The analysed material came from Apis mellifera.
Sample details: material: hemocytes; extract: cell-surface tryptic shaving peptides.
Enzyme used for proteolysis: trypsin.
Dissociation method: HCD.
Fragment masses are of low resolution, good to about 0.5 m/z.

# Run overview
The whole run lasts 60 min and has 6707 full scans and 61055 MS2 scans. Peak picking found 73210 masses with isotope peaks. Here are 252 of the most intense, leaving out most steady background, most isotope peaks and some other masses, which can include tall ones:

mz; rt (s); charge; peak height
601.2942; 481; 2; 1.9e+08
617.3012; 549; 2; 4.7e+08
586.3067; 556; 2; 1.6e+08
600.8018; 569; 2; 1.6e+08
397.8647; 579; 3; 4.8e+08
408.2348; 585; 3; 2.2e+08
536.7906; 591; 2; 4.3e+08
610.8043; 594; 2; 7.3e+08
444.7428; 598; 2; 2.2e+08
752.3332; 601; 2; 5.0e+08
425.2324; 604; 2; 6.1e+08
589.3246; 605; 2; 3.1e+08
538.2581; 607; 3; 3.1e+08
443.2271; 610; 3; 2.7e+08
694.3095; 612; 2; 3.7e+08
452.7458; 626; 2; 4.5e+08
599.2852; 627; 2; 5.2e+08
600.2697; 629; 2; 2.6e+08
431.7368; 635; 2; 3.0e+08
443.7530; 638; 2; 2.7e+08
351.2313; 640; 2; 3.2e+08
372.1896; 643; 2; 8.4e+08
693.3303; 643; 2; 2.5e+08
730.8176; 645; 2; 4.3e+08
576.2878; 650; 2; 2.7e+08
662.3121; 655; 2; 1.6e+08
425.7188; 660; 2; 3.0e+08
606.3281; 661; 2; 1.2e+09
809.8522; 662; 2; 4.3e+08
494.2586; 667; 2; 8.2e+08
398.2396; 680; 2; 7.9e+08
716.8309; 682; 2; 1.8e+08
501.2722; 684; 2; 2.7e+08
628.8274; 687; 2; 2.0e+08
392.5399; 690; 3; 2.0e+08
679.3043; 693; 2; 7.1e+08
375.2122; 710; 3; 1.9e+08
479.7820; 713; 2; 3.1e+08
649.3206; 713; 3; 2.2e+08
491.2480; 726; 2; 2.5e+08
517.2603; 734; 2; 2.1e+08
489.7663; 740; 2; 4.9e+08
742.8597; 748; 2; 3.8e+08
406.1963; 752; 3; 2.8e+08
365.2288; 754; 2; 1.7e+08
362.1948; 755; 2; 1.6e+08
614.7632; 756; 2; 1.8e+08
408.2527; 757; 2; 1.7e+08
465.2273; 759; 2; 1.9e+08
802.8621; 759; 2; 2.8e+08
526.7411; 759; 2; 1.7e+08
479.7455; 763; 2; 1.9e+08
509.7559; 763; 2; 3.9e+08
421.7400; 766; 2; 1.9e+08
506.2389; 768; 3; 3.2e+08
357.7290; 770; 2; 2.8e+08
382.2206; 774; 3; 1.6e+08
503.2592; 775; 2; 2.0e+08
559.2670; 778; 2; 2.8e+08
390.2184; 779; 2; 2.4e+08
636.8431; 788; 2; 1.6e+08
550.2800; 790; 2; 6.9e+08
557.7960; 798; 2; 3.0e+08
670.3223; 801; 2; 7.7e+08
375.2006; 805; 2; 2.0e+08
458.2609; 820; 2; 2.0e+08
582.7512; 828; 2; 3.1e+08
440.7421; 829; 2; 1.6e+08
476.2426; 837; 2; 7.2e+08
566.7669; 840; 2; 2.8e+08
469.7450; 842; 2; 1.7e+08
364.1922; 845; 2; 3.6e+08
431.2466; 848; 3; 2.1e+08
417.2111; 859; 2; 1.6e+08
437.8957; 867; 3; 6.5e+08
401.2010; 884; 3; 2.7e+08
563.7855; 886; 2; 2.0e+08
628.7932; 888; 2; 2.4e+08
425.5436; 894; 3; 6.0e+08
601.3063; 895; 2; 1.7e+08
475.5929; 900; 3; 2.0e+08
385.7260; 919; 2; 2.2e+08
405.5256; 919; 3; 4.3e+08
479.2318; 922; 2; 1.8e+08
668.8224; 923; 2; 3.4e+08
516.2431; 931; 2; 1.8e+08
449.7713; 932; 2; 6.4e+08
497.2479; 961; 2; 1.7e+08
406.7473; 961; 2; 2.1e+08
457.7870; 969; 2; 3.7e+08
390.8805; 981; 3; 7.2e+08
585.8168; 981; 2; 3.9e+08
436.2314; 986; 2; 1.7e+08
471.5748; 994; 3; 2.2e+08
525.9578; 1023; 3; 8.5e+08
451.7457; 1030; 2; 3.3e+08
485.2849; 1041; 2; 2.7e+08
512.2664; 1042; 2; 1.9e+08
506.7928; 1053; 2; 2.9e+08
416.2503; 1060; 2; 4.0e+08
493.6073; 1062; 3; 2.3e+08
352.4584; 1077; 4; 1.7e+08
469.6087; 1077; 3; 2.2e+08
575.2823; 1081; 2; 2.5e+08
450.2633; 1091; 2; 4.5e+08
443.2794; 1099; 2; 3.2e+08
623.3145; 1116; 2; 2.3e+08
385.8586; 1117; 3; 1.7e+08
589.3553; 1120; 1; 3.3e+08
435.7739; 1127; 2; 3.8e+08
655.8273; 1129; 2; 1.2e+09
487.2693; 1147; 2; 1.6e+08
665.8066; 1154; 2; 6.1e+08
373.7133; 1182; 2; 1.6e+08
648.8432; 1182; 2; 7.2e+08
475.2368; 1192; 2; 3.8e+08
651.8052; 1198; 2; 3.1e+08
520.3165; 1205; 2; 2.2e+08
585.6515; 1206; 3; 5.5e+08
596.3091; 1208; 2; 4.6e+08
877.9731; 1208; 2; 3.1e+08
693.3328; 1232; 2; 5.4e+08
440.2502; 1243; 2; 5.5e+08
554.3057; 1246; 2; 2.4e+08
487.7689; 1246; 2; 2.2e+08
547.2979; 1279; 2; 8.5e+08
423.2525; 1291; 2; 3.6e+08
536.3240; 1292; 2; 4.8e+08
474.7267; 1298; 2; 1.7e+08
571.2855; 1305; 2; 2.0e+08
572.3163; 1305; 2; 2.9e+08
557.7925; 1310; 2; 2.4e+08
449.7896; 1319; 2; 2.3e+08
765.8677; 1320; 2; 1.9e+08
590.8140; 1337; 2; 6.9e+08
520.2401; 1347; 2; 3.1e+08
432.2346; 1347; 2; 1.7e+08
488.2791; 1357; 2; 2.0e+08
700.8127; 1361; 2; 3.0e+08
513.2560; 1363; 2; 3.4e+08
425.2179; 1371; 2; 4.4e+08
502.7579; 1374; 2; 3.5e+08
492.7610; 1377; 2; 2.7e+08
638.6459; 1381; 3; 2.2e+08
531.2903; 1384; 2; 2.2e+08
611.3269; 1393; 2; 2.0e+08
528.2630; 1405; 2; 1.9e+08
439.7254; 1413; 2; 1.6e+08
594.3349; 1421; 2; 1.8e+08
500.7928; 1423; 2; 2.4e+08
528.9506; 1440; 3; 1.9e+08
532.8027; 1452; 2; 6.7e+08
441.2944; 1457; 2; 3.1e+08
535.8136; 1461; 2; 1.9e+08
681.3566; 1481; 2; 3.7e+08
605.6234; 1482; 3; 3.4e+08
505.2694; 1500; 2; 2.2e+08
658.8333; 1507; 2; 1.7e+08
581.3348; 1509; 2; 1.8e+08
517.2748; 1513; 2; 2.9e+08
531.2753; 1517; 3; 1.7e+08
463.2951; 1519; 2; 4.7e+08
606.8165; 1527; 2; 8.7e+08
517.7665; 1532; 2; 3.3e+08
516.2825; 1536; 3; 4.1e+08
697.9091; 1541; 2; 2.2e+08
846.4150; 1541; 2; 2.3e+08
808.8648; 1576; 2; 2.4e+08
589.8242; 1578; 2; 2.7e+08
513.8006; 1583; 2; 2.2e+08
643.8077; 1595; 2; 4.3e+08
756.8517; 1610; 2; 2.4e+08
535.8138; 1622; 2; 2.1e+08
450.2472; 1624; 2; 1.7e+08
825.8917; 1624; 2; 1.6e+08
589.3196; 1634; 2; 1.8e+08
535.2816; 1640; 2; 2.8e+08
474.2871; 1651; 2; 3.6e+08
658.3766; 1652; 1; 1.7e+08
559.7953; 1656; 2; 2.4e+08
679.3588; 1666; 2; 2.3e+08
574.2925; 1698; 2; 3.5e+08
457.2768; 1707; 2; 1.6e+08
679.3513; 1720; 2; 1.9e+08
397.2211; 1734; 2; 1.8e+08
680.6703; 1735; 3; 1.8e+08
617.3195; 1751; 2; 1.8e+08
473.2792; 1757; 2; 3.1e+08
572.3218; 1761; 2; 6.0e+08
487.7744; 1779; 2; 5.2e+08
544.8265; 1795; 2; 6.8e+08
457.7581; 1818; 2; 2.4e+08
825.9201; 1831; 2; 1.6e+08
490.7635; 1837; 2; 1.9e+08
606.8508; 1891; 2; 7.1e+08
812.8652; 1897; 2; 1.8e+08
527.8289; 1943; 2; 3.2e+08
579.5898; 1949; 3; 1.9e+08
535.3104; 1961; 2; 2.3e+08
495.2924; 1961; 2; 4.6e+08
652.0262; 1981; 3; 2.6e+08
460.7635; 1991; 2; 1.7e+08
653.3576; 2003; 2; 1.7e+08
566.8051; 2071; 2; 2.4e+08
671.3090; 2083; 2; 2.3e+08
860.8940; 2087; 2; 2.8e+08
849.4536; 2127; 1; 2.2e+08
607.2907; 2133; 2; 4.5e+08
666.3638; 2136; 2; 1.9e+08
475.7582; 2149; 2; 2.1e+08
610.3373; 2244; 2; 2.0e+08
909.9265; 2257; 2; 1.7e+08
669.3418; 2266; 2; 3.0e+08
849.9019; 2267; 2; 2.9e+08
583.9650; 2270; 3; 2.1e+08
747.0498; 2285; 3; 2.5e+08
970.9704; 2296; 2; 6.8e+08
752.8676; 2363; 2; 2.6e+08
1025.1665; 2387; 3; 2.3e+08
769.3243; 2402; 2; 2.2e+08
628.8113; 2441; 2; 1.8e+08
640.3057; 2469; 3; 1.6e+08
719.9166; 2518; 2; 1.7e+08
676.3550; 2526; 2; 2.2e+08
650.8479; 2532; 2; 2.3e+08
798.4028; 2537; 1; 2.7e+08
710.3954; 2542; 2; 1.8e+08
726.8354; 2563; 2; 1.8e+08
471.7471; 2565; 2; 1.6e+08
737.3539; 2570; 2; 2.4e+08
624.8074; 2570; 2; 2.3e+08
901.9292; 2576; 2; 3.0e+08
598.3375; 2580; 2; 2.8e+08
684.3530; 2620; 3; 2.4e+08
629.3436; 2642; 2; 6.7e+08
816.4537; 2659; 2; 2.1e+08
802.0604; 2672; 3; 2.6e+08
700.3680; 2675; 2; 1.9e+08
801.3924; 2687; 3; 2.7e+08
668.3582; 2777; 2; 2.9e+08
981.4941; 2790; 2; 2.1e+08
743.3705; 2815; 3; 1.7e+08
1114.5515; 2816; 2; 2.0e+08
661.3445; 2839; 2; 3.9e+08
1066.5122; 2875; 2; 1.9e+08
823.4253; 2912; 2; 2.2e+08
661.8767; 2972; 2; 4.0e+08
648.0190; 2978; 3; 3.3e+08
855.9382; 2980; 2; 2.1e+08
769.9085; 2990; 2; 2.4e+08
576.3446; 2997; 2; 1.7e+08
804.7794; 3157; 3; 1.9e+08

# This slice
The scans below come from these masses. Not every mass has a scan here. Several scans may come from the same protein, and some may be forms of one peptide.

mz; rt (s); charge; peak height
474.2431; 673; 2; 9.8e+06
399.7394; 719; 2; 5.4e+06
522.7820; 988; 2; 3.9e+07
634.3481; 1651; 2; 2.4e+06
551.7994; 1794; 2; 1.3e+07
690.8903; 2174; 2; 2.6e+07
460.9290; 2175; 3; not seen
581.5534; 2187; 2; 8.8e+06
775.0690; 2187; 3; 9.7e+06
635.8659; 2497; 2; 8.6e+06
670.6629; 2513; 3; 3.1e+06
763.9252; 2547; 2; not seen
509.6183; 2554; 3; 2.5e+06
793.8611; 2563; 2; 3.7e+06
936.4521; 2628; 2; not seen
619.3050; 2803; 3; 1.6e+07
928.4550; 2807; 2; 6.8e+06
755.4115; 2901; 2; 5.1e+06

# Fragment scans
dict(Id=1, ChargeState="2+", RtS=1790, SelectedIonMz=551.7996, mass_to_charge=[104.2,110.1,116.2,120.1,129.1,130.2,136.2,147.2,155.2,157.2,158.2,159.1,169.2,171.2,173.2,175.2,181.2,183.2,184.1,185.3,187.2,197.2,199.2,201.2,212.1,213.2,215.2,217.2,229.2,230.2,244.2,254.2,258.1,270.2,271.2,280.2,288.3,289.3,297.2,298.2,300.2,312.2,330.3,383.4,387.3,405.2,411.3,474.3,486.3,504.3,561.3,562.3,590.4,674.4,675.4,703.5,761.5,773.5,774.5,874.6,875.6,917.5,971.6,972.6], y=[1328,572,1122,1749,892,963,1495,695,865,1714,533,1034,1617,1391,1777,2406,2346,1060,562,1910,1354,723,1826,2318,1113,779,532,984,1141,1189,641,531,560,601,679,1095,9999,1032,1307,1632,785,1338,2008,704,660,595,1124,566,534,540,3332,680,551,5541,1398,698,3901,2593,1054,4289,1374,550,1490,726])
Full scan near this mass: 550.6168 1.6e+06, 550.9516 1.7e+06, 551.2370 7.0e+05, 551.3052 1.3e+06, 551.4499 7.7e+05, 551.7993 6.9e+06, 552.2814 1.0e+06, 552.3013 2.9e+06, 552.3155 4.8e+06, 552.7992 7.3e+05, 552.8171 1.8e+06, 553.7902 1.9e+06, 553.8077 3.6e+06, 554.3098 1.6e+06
First choice: MPTVLSADLR 99%
Source protein: Electron transfer flavoprotein subunit beta (410308, A0A7M7R479)
Annotated peaks: y2+ (288.3), y6+ (674.4), y8+ (874.6), y5+ (561.3), y7+ (773.5), y1+ (175.2), a2+ (201.2), b3+ (330.3), y1-H2O+ (157.2), y9+ (971.6), y6+ isotope (675.4), y8+ isotope (875.6), b3-H2O+ (312.2), b2+ (229.2), b4-H2O+ (411.3), y7+ isotope (774.5), y9+ isotope (972.6), y5+ isotope (562.3), y2-NH3+ (271.2), y7++ (387.3), y2-H2O+ (270.2), y4+ (474.3), y9++ (486.3)

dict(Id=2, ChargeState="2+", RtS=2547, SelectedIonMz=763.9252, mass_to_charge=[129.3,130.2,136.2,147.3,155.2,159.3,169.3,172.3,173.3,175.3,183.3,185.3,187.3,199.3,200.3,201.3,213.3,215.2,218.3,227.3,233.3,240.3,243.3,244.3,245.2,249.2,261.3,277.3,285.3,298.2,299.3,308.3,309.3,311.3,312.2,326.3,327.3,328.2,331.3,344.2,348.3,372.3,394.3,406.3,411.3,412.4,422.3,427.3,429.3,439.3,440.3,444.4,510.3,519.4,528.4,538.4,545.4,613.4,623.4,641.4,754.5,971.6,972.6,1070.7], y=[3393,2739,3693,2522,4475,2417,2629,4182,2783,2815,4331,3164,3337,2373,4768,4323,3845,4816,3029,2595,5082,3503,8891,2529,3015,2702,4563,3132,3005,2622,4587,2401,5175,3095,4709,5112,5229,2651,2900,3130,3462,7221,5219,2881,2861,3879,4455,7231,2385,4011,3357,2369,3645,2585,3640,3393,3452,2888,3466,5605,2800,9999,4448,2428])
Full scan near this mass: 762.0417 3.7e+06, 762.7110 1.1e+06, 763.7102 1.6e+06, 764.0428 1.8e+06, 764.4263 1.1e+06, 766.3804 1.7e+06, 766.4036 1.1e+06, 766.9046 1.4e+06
First choice: QAGSIVPDVDTLIAK 99%
Source protein: Electron transfer flavoprotein subunit beta (410308, A0A7M7R479)
Annotated peaks: y9+ (971.6), b2+ or y2-H2O+ (200.3), y9+ isotope (972.6), a2+ (172.3), b5-H2O+ (439.3), y5+ (545.4), b6-H2O+ (538.4), b4+ (344.2), y2+ (218.3), y3+ (331.3), y1+ (147.3), y10+ (1070.7), a5+ (429.3), y4+ (444.4)

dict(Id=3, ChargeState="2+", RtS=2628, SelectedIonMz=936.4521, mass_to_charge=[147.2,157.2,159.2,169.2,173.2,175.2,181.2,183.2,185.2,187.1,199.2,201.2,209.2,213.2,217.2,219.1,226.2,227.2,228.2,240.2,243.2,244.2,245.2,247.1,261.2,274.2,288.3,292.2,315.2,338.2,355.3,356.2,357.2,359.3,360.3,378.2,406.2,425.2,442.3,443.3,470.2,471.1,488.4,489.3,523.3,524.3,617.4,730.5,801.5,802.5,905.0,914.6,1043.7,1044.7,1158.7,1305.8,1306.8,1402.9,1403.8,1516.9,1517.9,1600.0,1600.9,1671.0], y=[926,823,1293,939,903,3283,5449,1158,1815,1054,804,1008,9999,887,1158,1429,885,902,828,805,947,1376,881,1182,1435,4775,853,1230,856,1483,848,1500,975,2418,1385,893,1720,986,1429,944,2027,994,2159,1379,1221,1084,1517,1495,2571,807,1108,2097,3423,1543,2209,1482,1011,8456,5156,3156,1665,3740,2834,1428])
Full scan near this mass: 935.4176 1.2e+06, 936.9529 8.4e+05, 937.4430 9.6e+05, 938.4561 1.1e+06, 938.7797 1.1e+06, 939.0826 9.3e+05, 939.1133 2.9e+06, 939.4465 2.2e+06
First choice: HAM(+15.99)NPFDEIAIEEAIR 99%
Source protein: Electron transfer flavoprotein subunit beta (410308, A0A7M7R479)
Annotated peaks: b2+ (209.2), y12+ (1402.9), a2+ (181.2), y12+ isotope (1403.8), y9+ (1043.7), y1+ (175.2), y13+ (1516.9), y7+ (801.5), y3+ (359.3), y10+ (1158.7), y4+ (488.4), y8+ (914.6), b4+ (470.2), y13+ isotope (1517.9), y9+ isotope (1044.7), y5+ (617.4), b3+ (356.2), y6+ (730.5), b3-H2O+ (338.2), y11+ (1305.8), a4+ (442.3), y11+ isotope (1306.8), y2+ (288.3), y1-H2O+ (157.2), y7+ isotope (802.5)

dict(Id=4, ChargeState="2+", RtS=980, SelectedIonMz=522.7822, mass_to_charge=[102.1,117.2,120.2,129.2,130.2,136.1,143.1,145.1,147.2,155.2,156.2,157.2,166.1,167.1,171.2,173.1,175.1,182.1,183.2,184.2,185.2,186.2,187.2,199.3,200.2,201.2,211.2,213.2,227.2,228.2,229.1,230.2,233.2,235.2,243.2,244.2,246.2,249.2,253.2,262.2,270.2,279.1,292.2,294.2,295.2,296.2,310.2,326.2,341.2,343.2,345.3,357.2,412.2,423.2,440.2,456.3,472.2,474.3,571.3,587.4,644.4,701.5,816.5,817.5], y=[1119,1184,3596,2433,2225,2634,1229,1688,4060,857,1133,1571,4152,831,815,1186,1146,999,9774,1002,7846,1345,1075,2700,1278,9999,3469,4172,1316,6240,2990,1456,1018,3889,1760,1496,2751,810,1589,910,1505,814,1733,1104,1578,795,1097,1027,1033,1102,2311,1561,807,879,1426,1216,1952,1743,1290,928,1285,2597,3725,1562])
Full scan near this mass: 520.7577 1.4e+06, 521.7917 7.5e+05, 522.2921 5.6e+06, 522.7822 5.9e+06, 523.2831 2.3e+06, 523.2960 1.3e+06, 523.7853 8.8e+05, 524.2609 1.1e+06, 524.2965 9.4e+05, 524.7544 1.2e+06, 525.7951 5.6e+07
First choice: EVDGGLEVVK 99%
Source protein: Electron transfer flavoprotein subunit beta (410308, A0A7M7R479)
Annotated peaks: a2+ (201.2), y2-H2O+ (228.2), y1+ (147.2), y8+ (816.5), b2-H2O+ (211.2), b2+ (229.1), y2+ (246.2), y7+ (701.5), y1-H2O+ (129.2), y3+ (345.3), y4+ (474.3), y8+ isotope (817.5), b5-H2O+ (440.2), b6+ (571.3), y6+ (644.4), a1+ (102.1), y5++ (294.2), b3-H2O+ (326.2), y5+ (587.4)

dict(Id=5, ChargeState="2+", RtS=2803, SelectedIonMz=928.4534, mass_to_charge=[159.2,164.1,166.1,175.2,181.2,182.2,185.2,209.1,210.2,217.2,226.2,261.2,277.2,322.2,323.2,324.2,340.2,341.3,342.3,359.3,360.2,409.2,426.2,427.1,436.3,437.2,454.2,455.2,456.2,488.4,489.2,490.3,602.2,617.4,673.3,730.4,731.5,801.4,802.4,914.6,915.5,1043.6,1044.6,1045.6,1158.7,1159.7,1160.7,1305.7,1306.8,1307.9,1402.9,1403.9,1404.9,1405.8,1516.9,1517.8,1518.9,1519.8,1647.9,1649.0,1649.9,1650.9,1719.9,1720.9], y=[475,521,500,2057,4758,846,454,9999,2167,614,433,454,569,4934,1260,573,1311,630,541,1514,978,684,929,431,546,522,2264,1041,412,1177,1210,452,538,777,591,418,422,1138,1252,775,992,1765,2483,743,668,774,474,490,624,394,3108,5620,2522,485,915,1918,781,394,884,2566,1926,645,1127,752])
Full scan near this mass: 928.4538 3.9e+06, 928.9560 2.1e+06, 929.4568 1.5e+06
Relative to scan 3, this peptide measures about 16.00 Da lighter. Recurring here: that scan's y6+, y7+, y8+, y9+, y10+, y11+, y12+ and y13+. Shifted by that mass: scan 3's b3+ to 340.2, b4+ to 454.2.
First choice: HAMNPFDEIAIEEAIR 99%
Source protein: Electron transfer flavoprotein subunit beta (410308, A0A7M7R479)
Annotated peaks: b2+ (209.1), b3-H2O+ (322.2), a2+ (181.2), y12+ (1402.9), b4+ (454.2), y1+ (175.2), y9+ (1043.6), y3+ (359.3), b3+ (340.2), y4+ (488.4), y7+ (801.4), a4+ (426.2), y13+ (1516.9), y14+ (1647.9), y5+ (617.4), y8+ (914.6), y10+ (1158.7), b4-H2O+ (436.3), y11+ (1305.7), y6+ (730.4)

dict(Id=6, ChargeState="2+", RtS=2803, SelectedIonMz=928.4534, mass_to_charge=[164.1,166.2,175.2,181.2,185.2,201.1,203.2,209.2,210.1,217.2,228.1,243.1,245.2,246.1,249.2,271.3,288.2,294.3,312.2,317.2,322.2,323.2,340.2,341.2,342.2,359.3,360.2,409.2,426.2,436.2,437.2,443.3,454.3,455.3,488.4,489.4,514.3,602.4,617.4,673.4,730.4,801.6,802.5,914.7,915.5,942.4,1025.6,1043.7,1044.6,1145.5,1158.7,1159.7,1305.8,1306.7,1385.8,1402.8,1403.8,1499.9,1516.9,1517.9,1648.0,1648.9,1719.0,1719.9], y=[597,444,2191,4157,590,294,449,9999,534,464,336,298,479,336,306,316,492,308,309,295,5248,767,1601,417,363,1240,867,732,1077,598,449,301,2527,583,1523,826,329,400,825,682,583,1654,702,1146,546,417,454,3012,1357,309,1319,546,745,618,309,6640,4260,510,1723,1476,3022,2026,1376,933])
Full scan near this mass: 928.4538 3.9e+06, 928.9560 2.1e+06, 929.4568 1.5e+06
The same precursor as scan 5 and at about the same time. Shared peaks include that scan's y7+, y8+, y9+, y10+, y11+, y12+, y13+ and y14+.
First choice: HAMNPFDEIAIEEAIR 99%
Source protein: Electron transfer flavoprotein subunit beta (410308, A0A7M7R479)
Annotated peaks: b2+ (209.2), y12+ (1402.8), b3-H2O+ (322.2), y12+ isotope (1403.8), a2+ (181.2), y14+ (1648.0), y9+ (1043.7), b4+ (454.3), y1+ (175.2), y14+ isotope (1648.9), y13+ (1516.9), y7+ (801.6), b3+ (340.2), y4+ (488.4), y13+ isotope (1517.9), y15+ (1719.0), y9+ isotope (1044.6), y10+ (1158.7), y3+ (359.3), y8+ (914.7), a4+ (426.2), y15+ isotope (1719.9), y5+ (617.4), y11+ (1305.8), y7+ isotope (802.5), y11+ isotope (1306.7), b4-H2O+ (436.2), b4+ isotope (455.3), y6+ (730.4), y8+ isotope (915.5), y10+ isotope (1159.7), y13-NH3+ (1499.9), y2+ (288.2), y9-H2O+ (1025.6), b8+ (942.4), y2-NH3+ (271.3), a3+ (312.2), y12-NH3+ (1385.8)

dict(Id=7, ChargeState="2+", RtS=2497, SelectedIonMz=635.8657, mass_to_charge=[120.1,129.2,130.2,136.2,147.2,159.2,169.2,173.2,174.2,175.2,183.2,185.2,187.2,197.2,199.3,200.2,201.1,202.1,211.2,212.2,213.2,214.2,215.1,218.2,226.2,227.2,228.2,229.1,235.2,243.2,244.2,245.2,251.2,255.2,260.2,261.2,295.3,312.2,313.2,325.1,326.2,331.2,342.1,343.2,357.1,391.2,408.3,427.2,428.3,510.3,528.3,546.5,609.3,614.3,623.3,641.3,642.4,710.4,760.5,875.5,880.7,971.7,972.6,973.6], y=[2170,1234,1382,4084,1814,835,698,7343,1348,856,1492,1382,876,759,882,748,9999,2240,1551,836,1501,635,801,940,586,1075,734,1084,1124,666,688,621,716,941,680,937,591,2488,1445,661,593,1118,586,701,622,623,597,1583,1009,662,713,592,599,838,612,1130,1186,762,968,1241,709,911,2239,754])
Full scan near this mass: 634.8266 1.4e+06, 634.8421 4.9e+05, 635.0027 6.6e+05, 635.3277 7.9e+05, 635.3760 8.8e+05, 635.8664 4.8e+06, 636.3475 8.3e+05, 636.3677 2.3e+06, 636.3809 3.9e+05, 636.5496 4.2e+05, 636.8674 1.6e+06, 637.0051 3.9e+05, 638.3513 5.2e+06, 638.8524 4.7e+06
Compared with scan 2, the neutral mass is about 256.12 Da lighter. The peaks in common include that scan's y1+, y2+, y3+ and y9+.
First choice: SIVPDVDTLIAK 85%; or other 15%
Source protein: Electron transfer flavoprotein subunit beta (410308, A0A7M7R479)
Annotated peaks: b2+ (201.1), a2+ (173.2), y1+ (147.2), y4-NH3+ (427.2), b2-H2O+ (183.2), y1-H2O+ (129.2), y6-H2O+ (642.4), y3+ (331.2), y2+ (218.2), y9+ (971.7), y5-NH3+ (528.3)

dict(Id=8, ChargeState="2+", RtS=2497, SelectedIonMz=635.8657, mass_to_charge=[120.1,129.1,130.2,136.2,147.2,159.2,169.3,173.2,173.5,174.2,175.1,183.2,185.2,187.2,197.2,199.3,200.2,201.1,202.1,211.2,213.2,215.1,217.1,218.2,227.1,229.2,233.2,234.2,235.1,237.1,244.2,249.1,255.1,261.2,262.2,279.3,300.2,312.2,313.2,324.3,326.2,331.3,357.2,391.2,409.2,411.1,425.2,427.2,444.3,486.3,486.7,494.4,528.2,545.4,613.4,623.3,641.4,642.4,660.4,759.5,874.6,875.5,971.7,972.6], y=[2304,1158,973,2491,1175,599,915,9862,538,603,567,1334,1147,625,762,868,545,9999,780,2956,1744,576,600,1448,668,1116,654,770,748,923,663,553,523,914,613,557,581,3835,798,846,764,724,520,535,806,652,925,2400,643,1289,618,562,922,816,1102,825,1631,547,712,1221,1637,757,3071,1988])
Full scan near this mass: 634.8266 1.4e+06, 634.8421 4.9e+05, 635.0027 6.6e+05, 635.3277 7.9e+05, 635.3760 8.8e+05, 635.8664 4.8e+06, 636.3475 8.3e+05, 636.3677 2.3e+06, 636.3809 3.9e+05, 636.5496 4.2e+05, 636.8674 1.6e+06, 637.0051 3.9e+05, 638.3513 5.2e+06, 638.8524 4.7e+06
Same precursor as scan 7 and at about the same time. Recurring here: scan 7's b2+, y1+, y2+, y3+ and y9+.
First choice: SIVPDVDTLIAK 99%
Source protein: Electron transfer flavoprotein subunit beta (410308, A0A7M7R479)
Annotated peaks: b2+ (201.1), a2+ (173.2), y9+ (971.7), y9+ isotope (972.6), y8+ (874.6), y2+ (218.2), b2-H2O+ (183.2), y9++ (486.3), y7+ (759.5), y1+ (147.2), y1-H2O+ (129.1), y5+ (545.4), y8+ isotope (875.5), y3+ (331.3), y6+ (660.4), y4+ (444.3), b3+ (300.2), b5-H2O+ (494.4)

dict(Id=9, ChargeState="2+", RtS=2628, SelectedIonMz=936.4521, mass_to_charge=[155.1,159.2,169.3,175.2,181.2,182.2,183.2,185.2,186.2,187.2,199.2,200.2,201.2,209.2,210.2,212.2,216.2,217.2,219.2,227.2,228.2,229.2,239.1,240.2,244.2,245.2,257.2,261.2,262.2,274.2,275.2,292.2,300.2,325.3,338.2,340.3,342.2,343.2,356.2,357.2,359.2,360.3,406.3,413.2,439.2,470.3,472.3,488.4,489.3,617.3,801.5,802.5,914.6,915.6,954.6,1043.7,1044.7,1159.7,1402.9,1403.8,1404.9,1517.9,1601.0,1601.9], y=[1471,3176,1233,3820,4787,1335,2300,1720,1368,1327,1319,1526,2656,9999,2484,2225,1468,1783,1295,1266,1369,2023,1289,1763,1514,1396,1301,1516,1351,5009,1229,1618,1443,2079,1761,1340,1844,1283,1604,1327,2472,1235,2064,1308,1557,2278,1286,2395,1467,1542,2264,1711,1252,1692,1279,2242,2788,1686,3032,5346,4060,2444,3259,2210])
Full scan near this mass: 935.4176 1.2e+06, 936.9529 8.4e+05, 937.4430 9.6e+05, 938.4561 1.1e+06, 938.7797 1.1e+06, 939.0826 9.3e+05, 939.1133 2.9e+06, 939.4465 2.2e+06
The same precursor as scan 3 and at about the same time. The peaks in common include that scan's y1+, y3+, y4+, y5+, y7+, y8+, y9+ and y12+.
First choice: HAM(+15.99)NPFDEIAIEEAIR 99%
Source protein: Electron transfer flavoprotein subunit beta (410308, A0A7M7R479)
Annotated peaks: b2+ (209.2), a2+ (181.2), y1+ (175.2), y12+ (1402.9), y3+ (359.2), y4+ (488.4), b4+ (470.3), y7+ (801.5), y9+ (1043.7), y3-NH3+ (342.2), b3-H2O+ (338.2), b3+ (356.2), y5+ (617.3), y8+ (914.6)

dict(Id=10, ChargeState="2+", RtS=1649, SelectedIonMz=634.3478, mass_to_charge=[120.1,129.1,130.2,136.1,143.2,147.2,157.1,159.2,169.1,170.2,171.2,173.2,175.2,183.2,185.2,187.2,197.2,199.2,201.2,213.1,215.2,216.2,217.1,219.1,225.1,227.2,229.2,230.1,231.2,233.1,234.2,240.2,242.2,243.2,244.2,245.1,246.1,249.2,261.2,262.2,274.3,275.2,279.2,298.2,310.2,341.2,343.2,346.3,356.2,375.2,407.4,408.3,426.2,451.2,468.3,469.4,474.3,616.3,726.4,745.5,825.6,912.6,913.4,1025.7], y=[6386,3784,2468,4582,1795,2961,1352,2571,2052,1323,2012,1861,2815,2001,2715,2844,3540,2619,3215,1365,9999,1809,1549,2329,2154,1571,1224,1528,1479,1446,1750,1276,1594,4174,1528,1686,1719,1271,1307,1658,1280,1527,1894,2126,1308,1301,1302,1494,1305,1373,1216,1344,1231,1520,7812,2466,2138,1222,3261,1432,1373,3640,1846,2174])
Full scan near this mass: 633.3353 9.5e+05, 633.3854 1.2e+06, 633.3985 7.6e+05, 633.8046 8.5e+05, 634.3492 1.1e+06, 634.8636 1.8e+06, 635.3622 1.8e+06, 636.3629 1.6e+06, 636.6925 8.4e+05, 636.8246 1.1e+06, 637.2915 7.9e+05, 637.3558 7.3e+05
First choice: EILSVEEPPVR 99%
Source protein: Electron transfer flavoprotein subunit beta (410308, A0A7M7R479)
Annotated peaks: a2+ (215.2), y4+ (468.3), b2+ (243.2), y8+ (912.6), y6+ (726.4), y1+ (175.2), y4+ isotope (469.4), y9+ (1025.7), b2-H2O+ (225.1), y8+ isotope (913.4), y7+ (825.6), y1-H2O+ (157.1), b3+ (356.2), y2+ (274.3)

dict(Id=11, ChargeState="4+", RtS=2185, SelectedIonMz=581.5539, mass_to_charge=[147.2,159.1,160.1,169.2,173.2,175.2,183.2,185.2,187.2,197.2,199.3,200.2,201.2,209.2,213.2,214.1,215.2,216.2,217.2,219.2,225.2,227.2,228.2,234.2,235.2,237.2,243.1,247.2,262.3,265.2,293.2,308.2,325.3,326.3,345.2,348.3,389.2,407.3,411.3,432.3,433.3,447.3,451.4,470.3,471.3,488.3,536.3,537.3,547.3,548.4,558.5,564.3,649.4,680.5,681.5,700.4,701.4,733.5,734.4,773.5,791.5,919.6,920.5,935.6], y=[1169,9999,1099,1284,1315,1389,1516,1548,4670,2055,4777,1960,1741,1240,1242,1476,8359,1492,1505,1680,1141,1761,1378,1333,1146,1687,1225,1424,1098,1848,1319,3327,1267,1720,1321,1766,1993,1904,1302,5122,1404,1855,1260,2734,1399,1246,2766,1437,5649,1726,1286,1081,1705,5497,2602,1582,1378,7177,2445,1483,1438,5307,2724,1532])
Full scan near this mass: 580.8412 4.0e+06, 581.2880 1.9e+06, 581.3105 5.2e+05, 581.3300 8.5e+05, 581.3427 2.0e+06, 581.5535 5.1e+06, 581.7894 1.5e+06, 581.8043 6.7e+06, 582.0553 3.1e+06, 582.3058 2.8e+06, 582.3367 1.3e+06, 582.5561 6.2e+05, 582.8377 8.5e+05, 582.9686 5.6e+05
First choice: GIHVEISGSEYETLQPIHVSK 90%
Source protein: Electron transfer flavoprotein subunit beta (410308, A0A7M7R479)
Annotated peaks: y6+ (680.5), b3+ (308.2), b5+ (536.3), y4+ (470.3), y6+ isotope (681.5), b4-H2O+ (389.2), b4+ (407.3), b6+ (649.4), y7-NH3+ (791.5), y2+ (234.2), b6++ (325.3), y1+ (147.2)

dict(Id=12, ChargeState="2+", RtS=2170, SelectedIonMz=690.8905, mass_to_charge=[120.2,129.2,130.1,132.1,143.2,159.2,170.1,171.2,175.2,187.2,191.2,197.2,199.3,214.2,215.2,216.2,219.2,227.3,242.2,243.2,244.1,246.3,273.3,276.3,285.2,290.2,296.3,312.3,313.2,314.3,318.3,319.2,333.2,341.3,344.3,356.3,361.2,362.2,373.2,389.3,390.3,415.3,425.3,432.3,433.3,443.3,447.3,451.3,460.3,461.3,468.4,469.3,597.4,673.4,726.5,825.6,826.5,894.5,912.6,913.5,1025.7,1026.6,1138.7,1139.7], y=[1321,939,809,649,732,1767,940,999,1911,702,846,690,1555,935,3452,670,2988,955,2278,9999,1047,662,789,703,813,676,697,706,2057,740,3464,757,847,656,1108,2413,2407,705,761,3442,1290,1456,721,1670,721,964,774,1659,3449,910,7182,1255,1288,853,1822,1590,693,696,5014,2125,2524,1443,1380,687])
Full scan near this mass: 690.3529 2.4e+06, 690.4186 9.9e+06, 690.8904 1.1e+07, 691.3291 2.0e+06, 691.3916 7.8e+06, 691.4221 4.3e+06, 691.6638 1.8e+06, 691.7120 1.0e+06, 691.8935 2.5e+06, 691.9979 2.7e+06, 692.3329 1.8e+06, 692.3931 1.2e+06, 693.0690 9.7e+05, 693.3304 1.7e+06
Against scan 10, this peptide measures about 113.09 Da heavier. Recurring here: scan 10's y1+, y4+, y6+, y7+, y8+ and y9+. Moved by the same mass: that scan's b2+ to 356.3 (b3+ here), b3+ to 469.3 (b4+ here).
First choice: IEILSVEEPPVR 99%
Source protein: Electron transfer flavoprotein subunit beta (410308, A0A7M7R479)
Annotated peaks: b2+ (243.2), y4+ (468.4), y8+ (912.6), a2+ (215.2), y9+ (1025.7), b3+ (356.3), y1+ (175.2), y6+ (726.5), b4-H2O+ or y4-NH3+ (451.3), y7+ (825.6), y9+ isotope (1026.6), y10+ (1138.7), y5+ (597.4), b4+ (469.3), y8-H2O+ (894.5), y7+ isotope (826.5), y10+ isotope (1139.7)

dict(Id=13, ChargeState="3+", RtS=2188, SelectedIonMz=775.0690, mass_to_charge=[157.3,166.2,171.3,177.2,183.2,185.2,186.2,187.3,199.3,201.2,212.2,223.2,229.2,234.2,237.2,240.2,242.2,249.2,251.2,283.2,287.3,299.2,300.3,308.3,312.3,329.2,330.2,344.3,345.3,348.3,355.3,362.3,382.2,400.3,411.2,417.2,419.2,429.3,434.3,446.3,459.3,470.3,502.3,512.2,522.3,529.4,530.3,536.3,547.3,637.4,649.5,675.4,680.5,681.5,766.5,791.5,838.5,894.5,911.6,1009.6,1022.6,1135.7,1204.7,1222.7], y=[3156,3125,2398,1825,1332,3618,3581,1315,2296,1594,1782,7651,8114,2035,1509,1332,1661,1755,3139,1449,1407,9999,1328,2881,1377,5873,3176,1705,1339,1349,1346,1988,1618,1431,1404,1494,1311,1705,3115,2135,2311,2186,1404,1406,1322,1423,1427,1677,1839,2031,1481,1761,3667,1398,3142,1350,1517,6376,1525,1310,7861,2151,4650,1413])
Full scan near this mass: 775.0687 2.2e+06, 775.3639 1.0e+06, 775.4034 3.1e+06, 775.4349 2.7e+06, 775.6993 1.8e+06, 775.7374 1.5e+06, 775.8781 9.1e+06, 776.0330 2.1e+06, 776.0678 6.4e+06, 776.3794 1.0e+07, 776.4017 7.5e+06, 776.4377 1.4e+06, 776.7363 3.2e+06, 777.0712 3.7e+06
Same neutral mass as scan 11, in a different charge state and at about the same time. The peaks in common include scan 11's b3+, b5+, b6+, y2+, y4+ and y6+.
First choice: GIHVEISGSEYETLQPIHVSK 90%
Source protein: Electron transfer flavoprotein subunit beta (410308, A0A7M7R479)
Annotated peaks: y9+ (1022.6), y16++ (894.5), y6+ (680.5), b3+ (308.3), b2+ (171.3), y4+ (470.3), y2+ (234.2), b5+ (536.3), b6+ (649.5), y14+++ (530.3), y6+ isotope (681.5), y7-NH3+ (791.5), b10+ (1009.6)

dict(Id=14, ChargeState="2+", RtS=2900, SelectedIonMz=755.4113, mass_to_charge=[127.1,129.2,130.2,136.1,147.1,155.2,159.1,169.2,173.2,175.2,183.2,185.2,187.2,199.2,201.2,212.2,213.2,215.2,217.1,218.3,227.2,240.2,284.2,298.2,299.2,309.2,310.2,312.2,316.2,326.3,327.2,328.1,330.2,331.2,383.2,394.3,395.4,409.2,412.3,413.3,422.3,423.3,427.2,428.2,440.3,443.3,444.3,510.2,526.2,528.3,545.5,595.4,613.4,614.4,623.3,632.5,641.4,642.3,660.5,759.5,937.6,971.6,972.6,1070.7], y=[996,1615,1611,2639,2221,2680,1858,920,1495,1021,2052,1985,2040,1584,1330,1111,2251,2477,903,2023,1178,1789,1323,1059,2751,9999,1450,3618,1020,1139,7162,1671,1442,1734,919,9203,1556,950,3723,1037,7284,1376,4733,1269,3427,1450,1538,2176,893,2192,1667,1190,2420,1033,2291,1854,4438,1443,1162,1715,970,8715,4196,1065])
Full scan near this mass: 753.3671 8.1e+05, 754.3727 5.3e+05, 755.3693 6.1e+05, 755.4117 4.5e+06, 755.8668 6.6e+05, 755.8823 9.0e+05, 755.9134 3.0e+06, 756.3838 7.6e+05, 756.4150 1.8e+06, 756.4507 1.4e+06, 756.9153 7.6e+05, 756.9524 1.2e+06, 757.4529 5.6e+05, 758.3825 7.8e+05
Compared with scan 2, this peptide measures about 17.03 Da lighter. Recurring here: that scan's y1+, y2+, y3+, y4+, y5+, y9+ and y10+. Shifted by that mass: that scan's b4+ to 327.2.
First choice: (-17.03)-QAGSIVPDVDTLIAK 99%
Source protein: Electron transfer flavoprotein subunit beta (410308, A0A7M7R479)
Annotated peaks: b4-H2O+ (309.2), y9+ (971.6), b5-H2O+ (422.3), b4+ (327.2), y9+ isotope (972.6), a5+ (412.3), b5+ (440.3), a4+ (299.2), a2+ (155.2), y1+ (147.1), b2+ (183.2), y2+ (218.3), b3+ (240.2), y3+ (331.2), y7+ (759.5), y5+ (545.5), y1-H2O+ (129.2), y4+ (444.3), y6+ (660.5), a3+ (212.2), y10+ (1070.7), a10+ (937.6)

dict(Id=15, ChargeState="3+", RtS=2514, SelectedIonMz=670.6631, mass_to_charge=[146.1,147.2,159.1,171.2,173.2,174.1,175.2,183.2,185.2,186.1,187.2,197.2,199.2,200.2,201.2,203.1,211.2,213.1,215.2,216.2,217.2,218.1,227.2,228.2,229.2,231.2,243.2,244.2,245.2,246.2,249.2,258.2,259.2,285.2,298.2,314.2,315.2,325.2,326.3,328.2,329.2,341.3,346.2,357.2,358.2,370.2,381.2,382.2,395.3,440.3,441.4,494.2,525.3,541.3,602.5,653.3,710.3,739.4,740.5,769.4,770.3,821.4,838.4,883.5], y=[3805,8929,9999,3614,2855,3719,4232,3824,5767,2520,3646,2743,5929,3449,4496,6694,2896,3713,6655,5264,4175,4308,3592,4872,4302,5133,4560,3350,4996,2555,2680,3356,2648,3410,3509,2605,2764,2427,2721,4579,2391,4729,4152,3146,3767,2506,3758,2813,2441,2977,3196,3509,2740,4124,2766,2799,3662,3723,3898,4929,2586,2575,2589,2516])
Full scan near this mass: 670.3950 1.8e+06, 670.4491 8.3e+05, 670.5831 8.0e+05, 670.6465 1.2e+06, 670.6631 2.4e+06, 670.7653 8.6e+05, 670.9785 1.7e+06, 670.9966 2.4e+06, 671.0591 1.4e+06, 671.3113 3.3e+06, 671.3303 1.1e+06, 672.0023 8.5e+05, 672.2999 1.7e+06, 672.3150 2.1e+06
First choice: (+42.01)-MDTGNHAIEFIHQDIVK 90%
Source protein: Vesicle transport protein SEC20 isoform X1 (552153, A0A7M7H4P9)
Annotated peaks: y1+ (147.2), y3-H2O+ (341.3), a1+ (146.1), y6+ (739.4), b1+ (174.1), y5+ (602.5), y6++ (370.2)

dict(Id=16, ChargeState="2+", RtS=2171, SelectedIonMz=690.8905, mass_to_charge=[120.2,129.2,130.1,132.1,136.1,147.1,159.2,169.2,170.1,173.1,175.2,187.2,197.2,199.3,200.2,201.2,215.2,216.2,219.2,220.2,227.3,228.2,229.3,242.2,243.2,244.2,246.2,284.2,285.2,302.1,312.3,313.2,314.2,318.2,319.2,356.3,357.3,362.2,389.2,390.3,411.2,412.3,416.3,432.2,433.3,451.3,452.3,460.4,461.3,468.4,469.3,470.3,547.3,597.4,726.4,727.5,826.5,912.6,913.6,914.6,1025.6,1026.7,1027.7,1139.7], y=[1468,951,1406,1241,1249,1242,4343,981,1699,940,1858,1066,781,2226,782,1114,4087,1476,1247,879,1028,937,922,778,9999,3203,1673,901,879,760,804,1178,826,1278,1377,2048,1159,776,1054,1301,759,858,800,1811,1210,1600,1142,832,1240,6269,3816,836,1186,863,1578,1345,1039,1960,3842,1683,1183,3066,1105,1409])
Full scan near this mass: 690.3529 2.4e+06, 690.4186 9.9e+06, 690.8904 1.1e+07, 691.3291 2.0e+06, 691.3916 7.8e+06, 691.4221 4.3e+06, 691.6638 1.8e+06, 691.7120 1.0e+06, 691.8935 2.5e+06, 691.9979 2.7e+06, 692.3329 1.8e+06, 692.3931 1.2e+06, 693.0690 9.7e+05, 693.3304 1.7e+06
The same precursor as scan 12 and at about the same time. The peaks in common include scan 12's b2+, b3+, y1+, y4+, y5+, y6+, y8+ and y9+.
First choice: IEILSVEEPPVR 99%
Source protein: Electron transfer flavoprotein subunit beta (410308, A0A7M7R479)
Annotated peaks: b2+ (243.2), y4+ (468.4), a2+ (215.2), b8+ (913.6), b3+ (356.3), y8+ (912.6), y1+ (175.2), b8+ isotope (914.6), b4-H2O+ or y4-NH3+ (451.3), y6+ (726.4), y9+ (1025.6), y5+ (597.4)

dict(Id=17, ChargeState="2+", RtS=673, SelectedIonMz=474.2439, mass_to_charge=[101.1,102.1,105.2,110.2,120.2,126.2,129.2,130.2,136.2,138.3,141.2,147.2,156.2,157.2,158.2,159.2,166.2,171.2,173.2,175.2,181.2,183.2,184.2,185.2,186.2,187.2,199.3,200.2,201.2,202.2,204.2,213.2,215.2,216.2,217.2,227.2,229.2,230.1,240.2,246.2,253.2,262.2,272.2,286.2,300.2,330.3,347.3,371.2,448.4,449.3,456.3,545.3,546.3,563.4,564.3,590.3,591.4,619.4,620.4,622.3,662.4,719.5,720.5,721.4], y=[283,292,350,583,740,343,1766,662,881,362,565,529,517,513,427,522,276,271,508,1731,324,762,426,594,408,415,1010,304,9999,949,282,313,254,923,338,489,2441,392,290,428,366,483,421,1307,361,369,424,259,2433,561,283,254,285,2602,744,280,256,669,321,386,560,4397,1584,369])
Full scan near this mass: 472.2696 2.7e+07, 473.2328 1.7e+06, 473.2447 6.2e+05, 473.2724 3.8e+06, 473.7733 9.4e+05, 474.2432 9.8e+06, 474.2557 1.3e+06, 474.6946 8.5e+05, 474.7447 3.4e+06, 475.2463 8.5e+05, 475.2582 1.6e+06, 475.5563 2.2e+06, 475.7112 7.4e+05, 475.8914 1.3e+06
First choice: DLGVDTTAR 99%
Source protein: Electron transfer flavoprotein subunit beta (410308, A0A7M7R479)
Annotated peaks: a2+ (201.2), y7+ (719.5), y5+ (563.4), b2+ (229.2), y4+ (448.4), y1+ (175.2), y7+ isotope (720.5), b3+ (286.2), y5+ isotope (564.3), y4+ isotope (449.3), y6+ (662.4), y2+ (246.2), y3+ (347.3), y3-NH3+ (330.3), y5-H2O+ (545.3)

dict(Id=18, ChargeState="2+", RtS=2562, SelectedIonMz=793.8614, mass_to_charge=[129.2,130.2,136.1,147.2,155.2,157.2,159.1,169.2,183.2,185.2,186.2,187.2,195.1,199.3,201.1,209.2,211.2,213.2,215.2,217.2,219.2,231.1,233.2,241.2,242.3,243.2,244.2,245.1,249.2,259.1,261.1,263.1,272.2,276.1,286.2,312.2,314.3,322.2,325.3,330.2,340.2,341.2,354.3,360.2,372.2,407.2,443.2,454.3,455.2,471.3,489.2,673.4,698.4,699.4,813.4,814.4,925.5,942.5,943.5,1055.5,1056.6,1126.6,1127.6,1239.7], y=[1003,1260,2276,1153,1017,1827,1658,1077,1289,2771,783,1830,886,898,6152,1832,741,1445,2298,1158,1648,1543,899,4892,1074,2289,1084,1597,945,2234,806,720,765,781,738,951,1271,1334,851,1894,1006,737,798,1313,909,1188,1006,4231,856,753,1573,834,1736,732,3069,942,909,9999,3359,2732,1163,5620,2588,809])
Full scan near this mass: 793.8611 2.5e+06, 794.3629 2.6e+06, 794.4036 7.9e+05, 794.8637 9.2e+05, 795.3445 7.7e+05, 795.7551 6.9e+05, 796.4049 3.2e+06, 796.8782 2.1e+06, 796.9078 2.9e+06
Compared with scan 5, the neutral mass is about 269.18 Da lighter. Shared peaks include scan 5's b2+, b3+ and b4+. Shifted by that mass: scan 5's y4+ to 219.2 (y2+ here).
First choice: HAMNPFDEIAIEEA 99%
Source protein: Electron transfer flavoprotein subunit beta (410308, A0A7M7R479)
Annotated peaks: b8+ (942.5), y2-H2O+ (201.1), b10+ (1126.6), b4+ (454.3), b8+ isotope (943.5), b7+ (813.4), b9+ (1055.5), b10+ isotope (1127.6), y3-H2O+ (330.2), b2+ (209.2), b6+ (698.4), y2+ (219.2), b3-H2O+ (322.2), b7++ (407.2), b9+ isotope (1056.6), b3+ (340.2), a3+ (312.2), b7+ isotope (814.4), b8-NH3+ (925.5), b4+ isotope (455.2), b11+ (1239.7), b6+ isotope (699.4)

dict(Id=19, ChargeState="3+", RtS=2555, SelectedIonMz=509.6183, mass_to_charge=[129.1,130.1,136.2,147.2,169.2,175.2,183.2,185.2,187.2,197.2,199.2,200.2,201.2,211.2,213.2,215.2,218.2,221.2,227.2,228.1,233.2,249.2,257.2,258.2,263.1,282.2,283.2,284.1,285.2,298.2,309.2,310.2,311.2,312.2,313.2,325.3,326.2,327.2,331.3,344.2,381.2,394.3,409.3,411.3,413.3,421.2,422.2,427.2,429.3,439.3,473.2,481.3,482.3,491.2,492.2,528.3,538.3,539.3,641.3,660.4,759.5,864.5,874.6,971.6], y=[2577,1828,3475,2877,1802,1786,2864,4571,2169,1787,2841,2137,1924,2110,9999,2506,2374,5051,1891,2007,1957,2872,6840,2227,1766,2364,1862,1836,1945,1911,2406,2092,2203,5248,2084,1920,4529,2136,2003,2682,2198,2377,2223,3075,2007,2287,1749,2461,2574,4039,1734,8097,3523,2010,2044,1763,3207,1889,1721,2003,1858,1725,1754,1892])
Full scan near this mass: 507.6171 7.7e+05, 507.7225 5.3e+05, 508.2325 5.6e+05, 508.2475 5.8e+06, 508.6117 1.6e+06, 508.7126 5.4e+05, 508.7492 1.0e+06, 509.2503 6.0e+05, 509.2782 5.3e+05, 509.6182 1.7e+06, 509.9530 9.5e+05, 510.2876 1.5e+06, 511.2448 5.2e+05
The same neutral mass as scan 2, in a different charge state and at about the same time. Recurring here: scan 2's b4+, y1+, y2+, y3+ and y9+.
First choice: QAGSIVPDVDTLIAK 99%
Source protein: Electron transfer flavoprotein subunit beta (410308, A0A7M7R479)
Annotated peaks: b3+ (257.2), b4-H2O+ (326.2), b5-H2O+ (439.3), b6-H2O+ (538.3), y1+ (147.2), b2-NH3+ (183.2), b4+ (344.2), y1-H2O+ or b3++ (129.1), y2+ (218.2), y3+ (331.3), y6+ (660.4), y9+ (971.6), y7+ (759.5), y5-NH3+ or a6+ (528.3), y8+ (874.6)

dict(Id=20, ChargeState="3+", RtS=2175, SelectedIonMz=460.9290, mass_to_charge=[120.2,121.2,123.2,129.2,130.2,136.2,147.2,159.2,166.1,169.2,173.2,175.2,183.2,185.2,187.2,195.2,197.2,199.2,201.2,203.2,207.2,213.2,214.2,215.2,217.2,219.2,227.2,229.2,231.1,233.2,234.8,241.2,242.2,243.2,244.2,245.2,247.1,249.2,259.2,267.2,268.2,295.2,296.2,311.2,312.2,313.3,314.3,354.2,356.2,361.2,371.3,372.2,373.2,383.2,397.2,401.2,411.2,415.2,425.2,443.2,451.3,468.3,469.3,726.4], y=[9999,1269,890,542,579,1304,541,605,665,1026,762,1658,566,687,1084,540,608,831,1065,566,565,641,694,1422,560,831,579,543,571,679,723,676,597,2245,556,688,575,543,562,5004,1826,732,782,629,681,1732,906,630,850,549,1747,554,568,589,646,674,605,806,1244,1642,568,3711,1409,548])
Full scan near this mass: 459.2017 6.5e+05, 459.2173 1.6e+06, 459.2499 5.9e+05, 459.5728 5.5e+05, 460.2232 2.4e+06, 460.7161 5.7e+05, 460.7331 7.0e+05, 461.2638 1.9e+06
Same neutral mass as scan 12, at another charge and at about the same time. The peaks in common include scan 12's b2+, b3+, y1+, y4+ and y6+.
First choice: IEILSVEEPPVR 99%
Source protein: Electron transfer flavoprotein subunit beta (410308, A0A7M7R479)
Annotated peaks: y4+ (468.3), b2+ (243.2), y3+ (371.3), y1+ (175.2), a2+ (215.2), b3+ (356.2), y3-NH3+ (354.2), y3+ isotope (372.2), y6+ (726.4)

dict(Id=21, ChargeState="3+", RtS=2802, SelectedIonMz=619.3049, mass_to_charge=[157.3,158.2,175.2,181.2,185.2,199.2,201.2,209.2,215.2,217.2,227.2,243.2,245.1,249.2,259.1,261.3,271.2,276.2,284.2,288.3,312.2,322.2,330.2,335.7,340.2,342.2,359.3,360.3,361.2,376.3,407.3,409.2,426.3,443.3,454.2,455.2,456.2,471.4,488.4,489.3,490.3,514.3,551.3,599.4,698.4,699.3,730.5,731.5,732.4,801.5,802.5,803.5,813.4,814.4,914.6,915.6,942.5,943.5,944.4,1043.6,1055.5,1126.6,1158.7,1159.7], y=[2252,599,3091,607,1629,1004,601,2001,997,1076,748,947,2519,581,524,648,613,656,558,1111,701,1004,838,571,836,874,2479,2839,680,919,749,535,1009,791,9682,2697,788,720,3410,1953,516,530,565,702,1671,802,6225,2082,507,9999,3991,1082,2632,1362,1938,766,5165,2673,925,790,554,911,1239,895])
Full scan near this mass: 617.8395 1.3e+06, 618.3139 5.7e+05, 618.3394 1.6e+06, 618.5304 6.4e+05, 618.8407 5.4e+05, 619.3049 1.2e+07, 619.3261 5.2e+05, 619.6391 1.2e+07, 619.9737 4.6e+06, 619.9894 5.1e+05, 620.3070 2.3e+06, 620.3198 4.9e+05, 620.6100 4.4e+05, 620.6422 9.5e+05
Same neutral mass as scan 5, in a different charge state and at about the same time. Shared peaks include scan 5's y1+, y3+, y4+, y6+, y7+, y8+, y9+ and y10+.
First choice: HAMNPFDEIAIEEAIR 99%
Source protein: Electron transfer flavoprotein subunit beta (410308, A0A7M7R479)
Annotated peaks: y7+ (801.5), b4+ (454.2), y6+ (730.5), b8+ (942.5), y7+ isotope (802.5), y4+ (488.4), y1+ (175.2), b4+ isotope (455.2), b8+ isotope (943.5), b7+ (813.4), y3+ (359.3), y1-H2O+ (157.3), y6+ isotope (731.5), b2+ (209.2), y8+ (914.6), b6+ (698.4), b7+ isotope (814.4), y10+ (1158.7), y2+ (288.3), a4+ (426.3), b3-H2O+ (322.2), b10+ (1126.6), y10+ isotope (1159.7), y3-NH3+ (342.2), b3+ (340.2), b6+ isotope (699.3), y9+ (1043.6), y8+ isotope (915.6), b7++ (407.3), y4-NH3+ (471.4), y5-H2O+ (599.4), a3+ (312.2), b5++ (276.2), y2-NH3+ (271.2), a2+ (181.2), b5+ (551.3), b9+ (1055.5)

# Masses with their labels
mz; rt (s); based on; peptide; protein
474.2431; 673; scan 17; DLGVDTTAR; Electron transfer flavoprotein subunit beta (A0A7M7R479)
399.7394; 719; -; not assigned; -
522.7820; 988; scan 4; EVDGGLEVVK; Electron transfer flavoprotein subunit beta (A0A7M7R479)
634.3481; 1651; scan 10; EILSVEEPPVR; Electron transfer flavoprotein subunit beta (A0A7M7R479)
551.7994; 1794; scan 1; MPTVLSADLR; Electron transfer flavoprotein subunit beta (A0A7M7R479)
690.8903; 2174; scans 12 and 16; IEILSVEEPPVR; Electron transfer flavoprotein subunit beta (A0A7M7R479)
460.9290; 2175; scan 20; IEILSVEEPPVR; Electron transfer flavoprotein subunit beta (A0A7M7R479)
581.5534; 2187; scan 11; GIHVEISGSEYETLQPIHVSK; Electron transfer flavoprotein subunit beta (A0A7M7R479)
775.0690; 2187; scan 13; GIHVEISGSEYETLQPIHVSK; Electron transfer flavoprotein subunit beta (A0A7M7R479)
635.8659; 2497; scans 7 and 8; SIVPDVDTLIAK; Electron transfer flavoprotein subunit beta (A0A7M7R479)
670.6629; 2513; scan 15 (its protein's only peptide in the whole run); (+42.01)-MDTGNHAIEFIHQDIVK; Vesicle transport protein SEC20 isoform X1 (A0A7M7H4P9) (rests on one peptide)
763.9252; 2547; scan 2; QAGSIVPDVDTLIAK; Electron transfer flavoprotein subunit beta (A0A7M7R479)
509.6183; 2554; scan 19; QAGSIVPDVDTLIAK; Electron transfer flavoprotein subunit beta (A0A7M7R479)
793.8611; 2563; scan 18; HAMNPFDEIAIEEA; Electron transfer flavoprotein subunit beta (A0A7M7R479)
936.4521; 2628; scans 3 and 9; HAM(+15.99)NPFDEIAIEEAIR; Electron transfer flavoprotein subunit beta (A0A7M7R479)
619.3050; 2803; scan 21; HAMNPFDEIAIEEAIR; Electron transfer flavoprotein subunit beta (A0A7M7R479)
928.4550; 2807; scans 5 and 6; HAMNPFDEIAIEEAIR; Electron transfer flavoprotein subunit beta (A0A7M7R479)
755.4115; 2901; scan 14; (-17.03)-QAGSIVPDVDTLIAK; Electron transfer flavoprotein subunit beta (A0A7M7R479)

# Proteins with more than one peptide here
- Scans 1, 2, 3, 4, 5, 6, 7, 8, 9, 10, 11, 12, 13, 14, 16, 17, 18, 19, 20 and 21: 10 peptides of Electron transfer flavoprotein subunit beta (410308, A0A7M7R479). These scans cover residues 34-49, 84-104, 163-172, 175-184 and 211-246 of its 253 residues.